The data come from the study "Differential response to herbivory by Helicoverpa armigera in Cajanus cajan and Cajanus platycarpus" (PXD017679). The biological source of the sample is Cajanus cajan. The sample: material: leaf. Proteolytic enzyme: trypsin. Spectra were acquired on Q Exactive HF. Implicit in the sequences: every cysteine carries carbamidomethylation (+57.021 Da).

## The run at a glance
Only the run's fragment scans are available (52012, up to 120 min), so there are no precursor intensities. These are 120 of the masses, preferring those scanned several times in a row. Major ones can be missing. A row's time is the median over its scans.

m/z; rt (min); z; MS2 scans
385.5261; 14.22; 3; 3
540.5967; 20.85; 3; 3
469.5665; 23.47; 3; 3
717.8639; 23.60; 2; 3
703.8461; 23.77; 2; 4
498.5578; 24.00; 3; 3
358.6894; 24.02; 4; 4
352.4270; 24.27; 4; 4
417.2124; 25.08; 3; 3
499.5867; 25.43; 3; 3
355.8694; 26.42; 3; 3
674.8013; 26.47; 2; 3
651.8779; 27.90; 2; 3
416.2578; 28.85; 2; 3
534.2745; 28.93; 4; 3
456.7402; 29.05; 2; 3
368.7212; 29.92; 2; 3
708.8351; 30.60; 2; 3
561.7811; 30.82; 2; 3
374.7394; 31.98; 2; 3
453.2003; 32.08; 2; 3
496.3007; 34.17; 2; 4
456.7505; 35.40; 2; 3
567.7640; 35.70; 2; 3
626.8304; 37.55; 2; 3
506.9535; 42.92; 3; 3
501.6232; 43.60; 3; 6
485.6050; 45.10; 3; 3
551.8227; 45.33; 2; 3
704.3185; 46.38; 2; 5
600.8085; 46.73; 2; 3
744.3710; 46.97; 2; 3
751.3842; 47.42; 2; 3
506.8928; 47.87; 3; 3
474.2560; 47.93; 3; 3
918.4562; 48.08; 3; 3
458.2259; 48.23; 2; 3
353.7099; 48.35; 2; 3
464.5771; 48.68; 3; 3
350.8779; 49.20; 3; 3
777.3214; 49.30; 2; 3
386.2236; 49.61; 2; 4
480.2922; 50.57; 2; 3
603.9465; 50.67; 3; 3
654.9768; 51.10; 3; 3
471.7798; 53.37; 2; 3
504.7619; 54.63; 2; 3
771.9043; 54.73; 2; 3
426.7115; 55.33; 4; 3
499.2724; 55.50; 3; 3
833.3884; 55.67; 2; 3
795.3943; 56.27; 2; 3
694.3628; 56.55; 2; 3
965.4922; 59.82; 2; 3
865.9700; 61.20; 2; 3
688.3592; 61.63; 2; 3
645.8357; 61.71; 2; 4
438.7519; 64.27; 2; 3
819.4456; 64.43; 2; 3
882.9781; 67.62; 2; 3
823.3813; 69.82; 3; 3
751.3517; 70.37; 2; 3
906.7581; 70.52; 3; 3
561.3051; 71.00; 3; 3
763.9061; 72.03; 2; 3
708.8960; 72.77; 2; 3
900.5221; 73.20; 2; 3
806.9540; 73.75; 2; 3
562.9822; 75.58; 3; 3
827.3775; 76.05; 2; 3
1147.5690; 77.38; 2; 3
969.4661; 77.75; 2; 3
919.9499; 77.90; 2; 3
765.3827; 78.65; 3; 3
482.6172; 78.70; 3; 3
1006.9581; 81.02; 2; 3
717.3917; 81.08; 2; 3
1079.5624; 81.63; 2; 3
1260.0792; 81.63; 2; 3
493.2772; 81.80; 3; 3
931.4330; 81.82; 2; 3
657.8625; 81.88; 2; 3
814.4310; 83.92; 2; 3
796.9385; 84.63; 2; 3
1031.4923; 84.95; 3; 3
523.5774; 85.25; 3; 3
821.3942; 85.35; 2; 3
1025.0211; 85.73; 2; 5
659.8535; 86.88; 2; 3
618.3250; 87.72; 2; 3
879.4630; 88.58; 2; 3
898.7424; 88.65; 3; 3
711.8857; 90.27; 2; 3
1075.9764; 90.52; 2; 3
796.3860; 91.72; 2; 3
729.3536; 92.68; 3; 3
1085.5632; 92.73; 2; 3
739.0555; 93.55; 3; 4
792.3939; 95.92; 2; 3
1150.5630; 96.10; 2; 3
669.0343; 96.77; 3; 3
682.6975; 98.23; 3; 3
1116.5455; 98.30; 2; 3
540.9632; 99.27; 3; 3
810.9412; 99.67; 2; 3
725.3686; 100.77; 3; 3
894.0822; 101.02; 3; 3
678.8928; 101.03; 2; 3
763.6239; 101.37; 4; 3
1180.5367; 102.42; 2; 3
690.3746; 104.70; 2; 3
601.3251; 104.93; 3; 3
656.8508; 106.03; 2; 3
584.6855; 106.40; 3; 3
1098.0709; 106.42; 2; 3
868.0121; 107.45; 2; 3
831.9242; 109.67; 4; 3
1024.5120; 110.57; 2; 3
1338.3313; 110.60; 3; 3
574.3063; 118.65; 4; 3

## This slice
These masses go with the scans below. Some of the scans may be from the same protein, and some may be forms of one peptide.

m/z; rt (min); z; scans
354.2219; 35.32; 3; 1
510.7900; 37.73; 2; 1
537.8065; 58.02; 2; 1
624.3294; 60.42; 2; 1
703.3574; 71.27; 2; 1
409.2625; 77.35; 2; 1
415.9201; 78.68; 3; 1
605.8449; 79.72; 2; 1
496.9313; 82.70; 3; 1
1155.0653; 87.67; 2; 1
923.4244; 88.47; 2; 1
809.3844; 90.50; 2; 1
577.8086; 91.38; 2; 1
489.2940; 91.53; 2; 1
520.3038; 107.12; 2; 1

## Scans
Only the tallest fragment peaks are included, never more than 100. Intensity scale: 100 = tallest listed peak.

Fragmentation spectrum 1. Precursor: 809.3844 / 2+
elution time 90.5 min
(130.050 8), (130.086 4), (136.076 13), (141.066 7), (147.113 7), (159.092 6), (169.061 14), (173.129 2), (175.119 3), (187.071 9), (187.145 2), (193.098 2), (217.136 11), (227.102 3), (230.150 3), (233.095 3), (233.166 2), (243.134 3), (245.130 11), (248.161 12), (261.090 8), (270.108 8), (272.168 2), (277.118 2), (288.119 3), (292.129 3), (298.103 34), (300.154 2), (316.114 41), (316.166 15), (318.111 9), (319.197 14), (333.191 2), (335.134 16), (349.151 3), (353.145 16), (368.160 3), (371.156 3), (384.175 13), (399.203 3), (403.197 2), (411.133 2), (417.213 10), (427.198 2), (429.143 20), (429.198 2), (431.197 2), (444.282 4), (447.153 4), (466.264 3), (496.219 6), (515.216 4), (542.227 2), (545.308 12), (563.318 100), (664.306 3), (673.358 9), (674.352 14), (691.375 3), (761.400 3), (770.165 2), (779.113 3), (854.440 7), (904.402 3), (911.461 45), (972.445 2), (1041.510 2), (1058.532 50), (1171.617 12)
Proposed peptides:
* EGEMLFGYQPFATK: 0.99
Protein: Allene oxide synthase (KK1_031410, A0A151RWW6)
Interpreted peaks:
147.11 y1
248.16 y2
319.20 y3
466.26 y4
563.32 y5
691.38 y6
854.44 y7
911.46 y8
1058.53 y9
1171.62 y10
187.07 b2
316.11 b3
447.15 b4
130.09 y1-NH3
230.15 y2-H2O
545.31 y5-H2O
674.35 y6-NH3
1041.51 y9-NH3
169.06 b2-H2O
298.10 b3-H2O
429.14 b4-H2O
542.23 b5-H2O
288.12 a3
217.14 internal ML-CO
233.10 internal EM-CO
245.13 internal ML
261.09 internal EM
292.13 internal YQ
316.17 internal PFA
318.11 internal GEM
349.15 internal GYQ
368.16 internal FGY
417.21 internal PFAT
431.20 internal GEML
496.22 internal FGYQ
136.08 imm. Y

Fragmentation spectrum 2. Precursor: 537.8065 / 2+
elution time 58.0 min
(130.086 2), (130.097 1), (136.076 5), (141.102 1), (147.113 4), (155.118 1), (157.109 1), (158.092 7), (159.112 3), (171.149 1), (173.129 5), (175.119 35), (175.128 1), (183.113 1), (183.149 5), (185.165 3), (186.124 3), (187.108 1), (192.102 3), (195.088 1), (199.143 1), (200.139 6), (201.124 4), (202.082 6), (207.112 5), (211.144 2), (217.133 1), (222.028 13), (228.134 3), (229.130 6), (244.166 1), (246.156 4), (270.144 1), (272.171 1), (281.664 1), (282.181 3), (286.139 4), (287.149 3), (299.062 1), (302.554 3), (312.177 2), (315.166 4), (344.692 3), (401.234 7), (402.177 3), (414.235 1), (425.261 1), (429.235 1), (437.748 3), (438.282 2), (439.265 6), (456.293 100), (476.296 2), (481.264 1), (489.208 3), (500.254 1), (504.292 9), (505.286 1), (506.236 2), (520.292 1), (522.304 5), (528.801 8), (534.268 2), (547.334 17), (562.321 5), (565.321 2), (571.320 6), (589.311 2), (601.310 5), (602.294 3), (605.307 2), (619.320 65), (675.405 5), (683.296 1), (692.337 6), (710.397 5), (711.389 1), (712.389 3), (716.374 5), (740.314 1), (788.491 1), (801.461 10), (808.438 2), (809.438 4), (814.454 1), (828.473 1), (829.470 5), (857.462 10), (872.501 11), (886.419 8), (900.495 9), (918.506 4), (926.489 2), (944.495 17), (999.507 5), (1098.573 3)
Proposed peptides:
* LSFRDPIAR: 0.99
Protein: Antiholin-like protein lrgB (KK1_044421, A0A151QWI6)
Interpreted peaks:
175.12 y1
246.16 y2
456.29 y4
571.32 y5
437.75 y7 2+
481.26 y8 2+
201.12 b2
504.29 b4
619.32 b5
716.37 b6
900.50 b8
157.11 y1-H2O
158.09 y1-NH3
229.13 y2-NH3
438.28 y4-H2O
439.27 y4-NH3
710.40 y6-NH3
857.46 y7-NH3
429.24 y7-NH3 2+
944.50 y8-NH3
183.11 b2-H2O
601.31 b5-H2O
602.29 b5-NH3
173.13 a2
476.30 a4
872.50 a8
528.80 p-H2O 2+
183.15 internal PI-CO
211.14 internal PI
282.18 internal PIA
506.24 internal SFRD
Probably co-isolated: VSNIVVIGHSACGGIK (3+), giving y1 147.11, b2 187.11, b4 414.24, y5 534.27, y6 605.31, y7 692.34, y9 886.42, y10 999.51, y11 1098.57

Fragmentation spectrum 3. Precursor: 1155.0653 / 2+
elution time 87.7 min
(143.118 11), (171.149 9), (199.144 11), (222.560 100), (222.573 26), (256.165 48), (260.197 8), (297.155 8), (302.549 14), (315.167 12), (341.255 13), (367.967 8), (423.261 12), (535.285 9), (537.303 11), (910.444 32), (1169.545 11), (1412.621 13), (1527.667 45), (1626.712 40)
Proposed peptides:
* VVGINSIVDENCVNQMNYLK: 0.99
Protein: Cytochrome P450 71A1 (KK1_008782, A0A151TRA0)
Interpreted peaks:
260.20 y2
423.26 y3
537.30 y4
910.44 y7
1169.55 y9
1412.62 y11
1527.67 y12
1626.71 y13
199.14 b2
256.17 b3
171.15 a2
297.16 internal INS-H2O
315.17 internal INS

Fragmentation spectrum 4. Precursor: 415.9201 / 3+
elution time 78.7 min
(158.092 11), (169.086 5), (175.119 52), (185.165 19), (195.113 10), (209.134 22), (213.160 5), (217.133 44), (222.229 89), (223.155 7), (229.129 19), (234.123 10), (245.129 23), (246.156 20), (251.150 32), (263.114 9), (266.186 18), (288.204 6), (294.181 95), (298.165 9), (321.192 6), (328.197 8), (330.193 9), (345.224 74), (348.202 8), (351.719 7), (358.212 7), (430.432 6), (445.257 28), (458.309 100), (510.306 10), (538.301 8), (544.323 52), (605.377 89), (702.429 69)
Proposed peptides:
* LHPPVPFLVAR: 0.99
Protein: Cytochrome P450 71A1 (KK1_008782, A0A151TRA0)
Interpreted peaks:
175.12 y1
246.16 y2
345.22 y3
458.31 y4
605.38 y5
702.43 y6
351.72 y6 2+
251.15 b2
348.20 b3
445.26 b4
544.32 b5
321.19 b6 2+
158.09 y1-NH3
229.13 y2-NH3
328.20 y3-NH3
330.19 b3-H2O
223.16 a2
185.17 internal LV-CO
195.11 internal PP
213.16 internal LV
217.13 internal PF-CO
245.13 internal PF
294.18 internal PPV
358.21 internal PFL
538.30 internal PPVPF

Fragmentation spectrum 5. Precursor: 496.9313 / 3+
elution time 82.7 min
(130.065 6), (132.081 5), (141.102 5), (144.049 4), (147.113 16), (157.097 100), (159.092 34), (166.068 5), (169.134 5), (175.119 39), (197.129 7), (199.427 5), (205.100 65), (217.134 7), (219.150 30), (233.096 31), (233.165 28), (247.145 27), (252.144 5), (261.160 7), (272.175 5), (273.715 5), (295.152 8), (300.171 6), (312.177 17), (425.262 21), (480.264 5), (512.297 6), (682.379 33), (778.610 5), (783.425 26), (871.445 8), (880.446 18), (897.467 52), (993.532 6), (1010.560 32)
Proposed peptides:
* TMVFINTWAIHR: 0.99
Protein: Cytochrome P450 71A1 (KK1_008782, A0A151TRA0)
Interpreted peaks:
175.12 y1
312.18 y2
425.26 y3
682.38 y5
783.43 y6
897.47 y7
1010.56 y8
233.10 b2
295.15 y2-NH3
880.45 y7-NH3
993.53 y8-NH3
205.10 a2
219.15 internal VF-CO
233.17 internal FI-CO
247.15 internal VF
261.16 internal FI
159.09 imm. W

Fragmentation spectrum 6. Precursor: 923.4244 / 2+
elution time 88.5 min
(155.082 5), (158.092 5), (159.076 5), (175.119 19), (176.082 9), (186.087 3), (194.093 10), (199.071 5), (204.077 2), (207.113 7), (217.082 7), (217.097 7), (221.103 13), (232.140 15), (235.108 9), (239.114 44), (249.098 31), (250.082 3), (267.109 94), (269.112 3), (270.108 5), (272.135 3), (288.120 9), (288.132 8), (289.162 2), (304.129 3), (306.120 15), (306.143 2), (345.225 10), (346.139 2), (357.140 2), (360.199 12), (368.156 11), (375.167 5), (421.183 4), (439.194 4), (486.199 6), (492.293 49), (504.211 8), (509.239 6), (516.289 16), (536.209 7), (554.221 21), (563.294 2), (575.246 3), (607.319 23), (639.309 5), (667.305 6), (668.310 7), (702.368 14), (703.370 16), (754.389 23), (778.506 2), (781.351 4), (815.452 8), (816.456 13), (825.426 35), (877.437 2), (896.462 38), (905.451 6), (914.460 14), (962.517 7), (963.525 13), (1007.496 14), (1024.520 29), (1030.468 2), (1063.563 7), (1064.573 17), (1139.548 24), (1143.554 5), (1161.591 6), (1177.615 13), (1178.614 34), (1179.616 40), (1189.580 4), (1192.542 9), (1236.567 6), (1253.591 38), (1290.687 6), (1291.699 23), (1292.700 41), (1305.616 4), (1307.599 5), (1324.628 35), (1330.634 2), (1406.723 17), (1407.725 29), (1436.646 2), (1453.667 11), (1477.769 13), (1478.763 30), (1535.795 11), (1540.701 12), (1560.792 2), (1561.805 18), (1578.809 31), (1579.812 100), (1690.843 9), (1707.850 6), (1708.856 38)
Proposed peptides:
* ASFSEANDQAAFDFLGR: 0.99
Protein: Allene oxide synthase (KK1_031410, A0A151RWW6)
Interpreted peaks:
175.12 y1
232.14 y2
345.23 y3
492.29 y4
607.32 y5
754.39 y6
825.43 y7
896.46 y8
1024.52 y9
1139.55 y10
1253.59 y11
1324.63 y12
1453.67 y13
1540.70 y14
159.08 b2
306.14 b3
158.09 y1-NH3
1007.50 y9-NH3
1236.57 y11-NH3
1307.60 y12-NH3
1436.65 y13-NH3
288.13 b3-H2O
375.17 b4-H2O
504.21 b5-H2O
575.25 b6-H2O
270.11 internal SEA-H2O
288.12 internal SEA
Probably co-isolated: HETADINTFLWGVANR (2+), giving b2 267.11, y2 289.16, y3 360.20, b3 368.16, b4 439.19, y5 516.29, b5 554.22, b6 667.31, y6 702.37, b7 781.35, y7 815.45, y8 962.52, y9 1063.56, y10 1177.62, y11 1290.69

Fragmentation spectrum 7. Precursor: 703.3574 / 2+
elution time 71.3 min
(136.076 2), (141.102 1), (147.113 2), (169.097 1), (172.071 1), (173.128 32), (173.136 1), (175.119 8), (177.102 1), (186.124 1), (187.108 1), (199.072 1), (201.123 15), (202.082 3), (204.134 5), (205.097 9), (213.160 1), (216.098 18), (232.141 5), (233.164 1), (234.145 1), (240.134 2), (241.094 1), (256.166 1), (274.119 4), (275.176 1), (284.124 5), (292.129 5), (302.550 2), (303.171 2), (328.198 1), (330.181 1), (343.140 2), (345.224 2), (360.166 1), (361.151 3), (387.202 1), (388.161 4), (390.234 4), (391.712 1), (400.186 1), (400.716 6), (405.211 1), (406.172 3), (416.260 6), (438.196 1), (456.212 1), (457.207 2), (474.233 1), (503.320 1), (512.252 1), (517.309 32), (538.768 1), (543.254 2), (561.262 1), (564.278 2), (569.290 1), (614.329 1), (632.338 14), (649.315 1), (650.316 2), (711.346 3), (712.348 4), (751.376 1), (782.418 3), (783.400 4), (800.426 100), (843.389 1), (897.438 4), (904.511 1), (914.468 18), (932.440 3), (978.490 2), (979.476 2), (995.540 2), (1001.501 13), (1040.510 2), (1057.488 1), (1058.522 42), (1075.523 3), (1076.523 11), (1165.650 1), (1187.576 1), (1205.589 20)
Proposed peptides:
* SLFGSNPADSALAR: 0.99
Protein: Allene oxide synthase (KK1_031410, A0A151RWW6)
Interpreted peaks:
175.12 y1
517.31 y5
632.34 y6
800.43 y8
400.72 y8 2+
914.47 y9
1001.50 y10
1058.52 y11
1205.59 y12
201.12 b2
405.21 b4
614.33 y6-H2O
782.42 y8-H2O
783.40 y8-NH3
391.71 y8-H2O 2+
897.44 y9-NH3
1040.51 y11-H2O
1187.58 y12-H2O
330.18 b3-H2O
387.20 b4-H2O
474.23 b5-H2O
173.13 a2
141.10 internal PA-CO
169.10 internal PA
177.10 internal FG-CO
202.08 internal SN
205.10 internal FG
256.17 internal ALA
274.12 internal FGS-H2O
284.12 internal PAD
292.13 internal FGS
406.17 internal FGSN
Probably co-isolated: KLGLEYTVISVGK (2+), giving y1 147.11, y2 204.13, y4 390.23, y5 503.32, b8 904.51, y9 995.54, y11 1165.65

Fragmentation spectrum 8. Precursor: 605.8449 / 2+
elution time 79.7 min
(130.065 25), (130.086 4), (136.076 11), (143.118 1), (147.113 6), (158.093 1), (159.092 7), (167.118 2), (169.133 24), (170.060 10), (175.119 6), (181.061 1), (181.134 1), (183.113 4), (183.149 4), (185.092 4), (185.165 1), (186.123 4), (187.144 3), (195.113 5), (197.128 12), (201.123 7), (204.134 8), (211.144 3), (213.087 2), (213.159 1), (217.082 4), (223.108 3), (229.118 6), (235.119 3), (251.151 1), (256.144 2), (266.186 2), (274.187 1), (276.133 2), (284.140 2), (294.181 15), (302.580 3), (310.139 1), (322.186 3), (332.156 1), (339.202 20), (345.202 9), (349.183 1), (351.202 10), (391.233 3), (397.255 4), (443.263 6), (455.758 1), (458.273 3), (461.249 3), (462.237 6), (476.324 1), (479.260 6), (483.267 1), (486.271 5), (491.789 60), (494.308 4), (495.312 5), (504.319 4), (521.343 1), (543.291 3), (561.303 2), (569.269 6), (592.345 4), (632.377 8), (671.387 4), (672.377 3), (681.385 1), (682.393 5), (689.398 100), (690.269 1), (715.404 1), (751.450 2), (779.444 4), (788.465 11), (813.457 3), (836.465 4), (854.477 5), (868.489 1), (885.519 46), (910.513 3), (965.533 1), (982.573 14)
Proposed peptides:
* IDPPVPLQFGK: 0.99
Protein: Allene oxide synthase (KK1_031410, A0A151RWW6)
Interpreted peaks:
147.11 y1
204.13 y2
351.20 y3
479.26 y4
592.35 y5
689.40 y6
345.20 y6 2+
788.47 y7
885.52 y8
443.26 y8 2+
982.57 y9
491.79 y9 2+
229.12 b2
130.09 y1-NH3
186.12 y2-H2O
461.25 y4-H2O
462.24 y4-NH3
672.38 y6-NH3
868.49 y8-NH3
201.12 a2
167.12 internal PP-CO
169.13 internal PV-CO
183.15 internal PL-CO
185.09 internal DP-CO
195.11 internal PP
197.13 internal PV
211.14 internal PL
213.09 internal DP
276.13 internal QF
294.18 internal PPV
310.14 internal DPP
339.20 internal PLQ
391.23 internal PPVP
486.27 internal PLQF
504.32 internal PPVPL
543.29 internal PLQFG
632.38 internal PPVPLQ
682.39 internal PVPLQF

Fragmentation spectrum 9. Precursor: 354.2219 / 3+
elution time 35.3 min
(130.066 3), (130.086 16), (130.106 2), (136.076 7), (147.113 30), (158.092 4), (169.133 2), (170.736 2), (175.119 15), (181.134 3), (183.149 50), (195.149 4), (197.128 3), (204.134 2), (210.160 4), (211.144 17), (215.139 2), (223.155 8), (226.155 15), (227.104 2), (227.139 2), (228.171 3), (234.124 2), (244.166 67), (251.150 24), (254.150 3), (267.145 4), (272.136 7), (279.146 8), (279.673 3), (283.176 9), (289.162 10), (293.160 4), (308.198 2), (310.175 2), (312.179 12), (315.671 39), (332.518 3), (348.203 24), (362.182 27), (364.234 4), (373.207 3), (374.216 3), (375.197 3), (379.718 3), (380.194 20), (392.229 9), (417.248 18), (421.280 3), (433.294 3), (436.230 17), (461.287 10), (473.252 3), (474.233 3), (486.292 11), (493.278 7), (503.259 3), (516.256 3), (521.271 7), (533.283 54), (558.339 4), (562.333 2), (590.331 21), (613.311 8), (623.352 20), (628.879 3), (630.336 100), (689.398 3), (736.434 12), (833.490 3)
Proposed peptides:
* KVPLHLEPK: 0.99
Protein: Cytochrome P450 71A1 (KK1_008782, A0A151TRA0)
Interpreted peaks:
147.11 y1
244.17 y2
373.21 y3
486.29 y4
623.35 y5
312.18 y5 2+
736.43 y6
833.49 y7
417.25 y7 2+
228.17 b2
130.09 y1-NH3
226.16 y2-H2O
227.14 y2-NH3
210.16 b2-H2O
211.14 b2-NH3
308.20 b3-NH3
421.28 b4-NH3
558.34 b5-NH3
279.67 b5-NH3 2+
348.20 internal PLH
362.18 internal HLE-H2O
364.23 internal LHL
380.19 internal HLE
461.29 internal PLHL
493.28 internal LHLE
590.33 internal PLHLE

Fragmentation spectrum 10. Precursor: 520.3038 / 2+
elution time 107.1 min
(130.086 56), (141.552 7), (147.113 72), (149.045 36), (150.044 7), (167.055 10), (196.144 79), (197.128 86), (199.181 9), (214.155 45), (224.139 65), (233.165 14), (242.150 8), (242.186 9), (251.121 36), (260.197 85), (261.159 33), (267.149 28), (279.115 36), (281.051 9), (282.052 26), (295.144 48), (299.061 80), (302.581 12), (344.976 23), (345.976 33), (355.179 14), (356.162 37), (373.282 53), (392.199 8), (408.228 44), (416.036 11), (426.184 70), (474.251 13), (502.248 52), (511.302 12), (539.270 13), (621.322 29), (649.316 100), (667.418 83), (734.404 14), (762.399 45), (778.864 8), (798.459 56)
Proposed peptides:
* QLMFFLLK: 0.90
Protein: Allene oxide synthase (KK1_031410, A0A151RWW6)
Interpreted peaks:
147.11 y1
260.20 y2
373.28 y3
667.42 y5
798.46 y6
242.15 b2
130.09 y1-NH3
242.19 y2-H2O
224.14 b2-H2O
355.18 b3-H2O
356.16 b3-NH3
502.25 b4-H2O
649.32 b5-H2O
762.40 b6-H2O
214.16 a2
511.30 p-H2O 2+
233.17 internal FL-CO
251.12 internal MF-CO
261.16 internal FL
267.15 internal FF-CO
279.12 internal MF
295.14 internal FF
392.20 internal LMF
408.23 internal FFL
426.18 internal MFF
539.27 internal LMFF

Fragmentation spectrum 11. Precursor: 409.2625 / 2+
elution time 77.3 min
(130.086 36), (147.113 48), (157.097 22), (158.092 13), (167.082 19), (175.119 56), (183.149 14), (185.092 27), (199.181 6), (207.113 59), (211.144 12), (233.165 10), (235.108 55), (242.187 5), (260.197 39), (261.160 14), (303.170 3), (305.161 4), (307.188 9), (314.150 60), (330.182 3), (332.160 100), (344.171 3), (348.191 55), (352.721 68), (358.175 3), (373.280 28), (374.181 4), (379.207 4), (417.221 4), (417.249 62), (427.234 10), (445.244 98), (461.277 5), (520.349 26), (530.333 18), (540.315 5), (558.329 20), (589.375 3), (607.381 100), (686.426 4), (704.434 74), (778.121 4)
Proposed peptides:
* LPSFLIK: 0.98
Protein: Allene oxide synthase (KK1_031410, A0A151RWW6)
Interpreted peaks:
147.11 y1
260.20 y2
373.28 y3
520.35 y4
607.38 y5
704.43 y6
352.72 y6 2+
211.14 b2
445.24 b4
558.33 b5
130.09 y1-NH3
242.19 y2-H2O
589.38 y5-H2O
686.43 y6-H2O
427.23 b4-H2O
540.32 b5-H2O
183.15 a2
417.25 a4
530.33 a5
157.10 internal PS-CO
167.08 internal PS-H2O
185.09 internal PS
207.11 internal SF-CO
233.17 internal FL-CO
235.11 internal SF
261.16 internal FL
314.15 internal PSF-H2O
330.18 internal SFL-H2O
332.16 internal PSF
348.19 internal SFL
461.28 internal SFLI

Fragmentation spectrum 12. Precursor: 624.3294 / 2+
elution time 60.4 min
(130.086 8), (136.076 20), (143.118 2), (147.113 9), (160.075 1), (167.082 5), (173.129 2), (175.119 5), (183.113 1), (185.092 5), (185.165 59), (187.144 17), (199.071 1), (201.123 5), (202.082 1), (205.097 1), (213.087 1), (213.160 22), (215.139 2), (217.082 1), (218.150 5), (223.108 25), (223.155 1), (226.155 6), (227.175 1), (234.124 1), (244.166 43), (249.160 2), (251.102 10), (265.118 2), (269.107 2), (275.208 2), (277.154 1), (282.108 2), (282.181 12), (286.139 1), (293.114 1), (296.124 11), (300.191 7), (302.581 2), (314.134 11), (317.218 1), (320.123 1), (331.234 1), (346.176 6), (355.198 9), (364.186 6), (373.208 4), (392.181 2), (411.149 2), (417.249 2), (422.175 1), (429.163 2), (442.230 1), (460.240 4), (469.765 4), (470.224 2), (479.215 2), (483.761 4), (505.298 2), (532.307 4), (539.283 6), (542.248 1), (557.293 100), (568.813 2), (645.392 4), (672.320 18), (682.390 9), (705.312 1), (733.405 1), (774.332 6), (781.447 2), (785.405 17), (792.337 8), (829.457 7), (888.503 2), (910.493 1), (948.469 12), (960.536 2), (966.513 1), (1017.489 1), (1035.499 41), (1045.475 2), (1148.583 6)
Proposed peptides:
* VLSYLDPSEPK: 0.99
Protein: Allene oxide synthase (KK1_031410, A0A151RWW6)
Interpreted peaks:
147.11 y1
244.17 y2
373.21 y3
460.24 y4
557.29 y5
672.32 y6
785.41 y7
948.47 y8
1035.50 y9
1148.58 y10
213.16 b2
300.19 b3
130.09 y1-NH3
226.16 y2-H2O
355.20 y3-H2O
442.23 y4-H2O
539.28 y5-H2O
1017.49 y9-H2O
282.18 b3-H2O
185.17 a2
167.08 internal PS-H2O
173.13 internal LS-CO
183.11 internal LS-H2O
185.09 internal PS
199.07 internal SE-H2O
201.12 internal LS
213.09 internal DP
217.08 internal SE
223.11 internal SY-CO
249.16 internal YL-CO
251.10 internal SY
277.15 internal YL
296.12 internal PSE-H2O
314.13 internal PSE
346.18 internal LSY-H2O
364.19 internal LSY
392.18 internal YLD
429.16 internal DPSE
479.22 internal SYLD
136.08 imm. Y

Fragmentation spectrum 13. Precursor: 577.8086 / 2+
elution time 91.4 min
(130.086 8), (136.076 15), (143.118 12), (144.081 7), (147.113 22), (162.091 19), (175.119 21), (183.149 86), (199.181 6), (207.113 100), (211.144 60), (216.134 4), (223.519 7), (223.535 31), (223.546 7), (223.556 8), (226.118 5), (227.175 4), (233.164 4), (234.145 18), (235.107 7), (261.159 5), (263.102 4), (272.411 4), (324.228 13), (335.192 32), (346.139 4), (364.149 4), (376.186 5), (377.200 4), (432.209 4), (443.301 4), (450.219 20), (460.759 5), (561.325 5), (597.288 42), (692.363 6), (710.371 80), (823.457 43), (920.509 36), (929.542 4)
Proposed peptides:
* SFPLLFDTSK: 0.99
Protein: Allene oxide synthase (KK1_031410, A0A151RWW6)
Interpreted peaks:
147.11 y1
234.15 y2
335.19 y3
450.22 y4
597.29 y5
710.37 y6
823.46 y7
920.51 y8
460.76 y8 2+
235.11 b2
130.09 y1-NH3
216.13 y2-H2O
432.21 y4-H2O
692.36 y6-H2O
207.11 a2
183.15 internal PL-CO
199.18 internal LL-CO
211.14 internal PL
227.18 internal LL
233.16 internal LF-CO
261.16 internal LF
263.10 internal FD
324.23 internal PLL
346.14 internal FDT-H2O
364.15 internal FDT
376.19 internal LFD

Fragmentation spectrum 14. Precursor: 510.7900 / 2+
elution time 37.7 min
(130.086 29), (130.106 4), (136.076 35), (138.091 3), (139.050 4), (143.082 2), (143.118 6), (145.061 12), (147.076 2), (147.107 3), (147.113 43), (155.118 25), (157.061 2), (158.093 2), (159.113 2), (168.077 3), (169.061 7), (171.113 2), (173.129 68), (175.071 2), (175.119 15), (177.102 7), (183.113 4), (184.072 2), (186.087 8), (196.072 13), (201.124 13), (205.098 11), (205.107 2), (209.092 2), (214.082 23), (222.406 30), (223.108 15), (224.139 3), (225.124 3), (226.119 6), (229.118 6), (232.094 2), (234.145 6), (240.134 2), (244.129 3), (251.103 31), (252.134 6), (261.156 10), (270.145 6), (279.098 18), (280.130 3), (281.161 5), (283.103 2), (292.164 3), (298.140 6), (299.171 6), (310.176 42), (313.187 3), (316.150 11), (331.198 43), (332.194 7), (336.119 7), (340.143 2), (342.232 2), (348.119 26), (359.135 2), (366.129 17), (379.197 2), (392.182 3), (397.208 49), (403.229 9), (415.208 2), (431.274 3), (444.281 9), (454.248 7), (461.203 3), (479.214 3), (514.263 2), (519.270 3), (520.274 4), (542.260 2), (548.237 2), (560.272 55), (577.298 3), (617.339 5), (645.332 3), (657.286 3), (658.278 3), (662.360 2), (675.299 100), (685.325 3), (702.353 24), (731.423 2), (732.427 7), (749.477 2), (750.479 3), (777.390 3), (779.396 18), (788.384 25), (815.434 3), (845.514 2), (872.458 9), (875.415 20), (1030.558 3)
Proposed peptides:
* LKGYDIPSK: 0.75
Protein: Cytochrome P450 71A1 (KK1_008782, A0A151TRA0), if the peptide is right
Interpreted peaks:
147.11 y1
234.15 y2
331.20 y3
444.28 y4
779.40 y7
454.25 y8 2+
577.30 b5
130.09 y1-NH3
313.19 y3-H2O
560.27 b5-NH3
336.12 internal GYD
392.18 internal YDI
136.08 imm. Y
Probably co-isolated: FGLGNQAANK (2+), giving b2 205.10, y2 261.16, y3 332.19, y4 403.23, y6 645.33, y7 702.35, y8 815.43, y9 872.46

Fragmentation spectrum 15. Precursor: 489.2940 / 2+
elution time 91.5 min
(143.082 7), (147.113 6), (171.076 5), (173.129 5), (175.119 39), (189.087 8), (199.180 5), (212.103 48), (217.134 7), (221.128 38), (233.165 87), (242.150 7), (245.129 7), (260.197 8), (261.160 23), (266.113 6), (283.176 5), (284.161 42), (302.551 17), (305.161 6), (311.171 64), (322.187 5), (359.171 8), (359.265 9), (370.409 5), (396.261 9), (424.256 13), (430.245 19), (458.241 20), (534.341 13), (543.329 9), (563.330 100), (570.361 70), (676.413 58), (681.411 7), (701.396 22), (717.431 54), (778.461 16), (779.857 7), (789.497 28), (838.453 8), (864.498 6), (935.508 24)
Proposed peptides:
* LFFPNVLK: 0.90
* STLIGALFR: 0.05
Protein: Allene oxide synthase (KK1_031410, A0A151RWW6)
Interpreted peaks for the leading candidate:
147.11 y1
260.20 y2
359.27 y3
570.36 y5
717.43 y6
864.50 y7
261.16 b2
233.17 a2
311.17 internal PNV
359.17 internal FPN
424.26 internal PNVL
458.24 internal FPNV

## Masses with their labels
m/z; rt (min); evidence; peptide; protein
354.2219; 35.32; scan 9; KVPLHLEPK; Cytochrome P450 71A1 (A0A151TRA0)
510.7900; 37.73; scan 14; LKGYDIPSK (uncertain); Cytochrome P450 71A1 (A0A151TRA0), if the peptide is right
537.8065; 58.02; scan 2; LSFRDPIAR; Antiholin-like protein lrgB (A0A151QWI6)
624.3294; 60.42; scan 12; VLSYLDPSEPK; Allene oxide synthase (A0A151RWW6)
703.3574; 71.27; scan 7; SLFGSNPADSALAR; Allene oxide synthase (A0A151RWW6)
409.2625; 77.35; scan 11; LPSFLIK; Allene oxide synthase (A0A151RWW6)
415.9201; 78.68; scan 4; LHPPVPFLVAR; Cytochrome P450 71A1 (A0A151TRA0)
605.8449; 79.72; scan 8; IDPPVPLQFGK; Allene oxide synthase (A0A151RWW6)
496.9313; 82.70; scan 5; TMVFINTWAIHR; Cytochrome P450 71A1 (A0A151TRA0)
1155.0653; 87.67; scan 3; VVGINSIVDENCVNQMNYLK; Cytochrome P450 71A1 (A0A151TRA0)
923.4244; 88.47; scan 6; ASFSEANDQAAFDFLGR; Allene oxide synthase (A0A151RWW6)
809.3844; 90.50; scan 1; EGEMLFGYQPFATK; Allene oxide synthase (A0A151RWW6)
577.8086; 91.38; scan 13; SFPLLFDTSK; Allene oxide synthase (A0A151RWW6)
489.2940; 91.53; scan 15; LFFPNVLK; Allene oxide synthase (A0A151RWW6)
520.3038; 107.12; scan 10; QLMFFLLK; Allene oxide synthase (A0A151RWW6)

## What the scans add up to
- Scans 1, 6, 7, 8, 10, 11, 12, 13 and 15: 9 peptides of Allene oxide synthase (KK1_031410, A0A151RWW6). These scans cover residues 122-131, 154-164, 170-177, 208-238, 274-280, 329-336, 385-395 and 413-426 of its 519 residues.
- Scans 3, 4, 5 and 9: 4 peptides of Cytochrome P450 71A1 (KK1_008782, A0A151TRA0). These scans cover residues 37-56, 65-75, 92-103 and 191-199 of its 205 residues. Scan 14 may belong here too.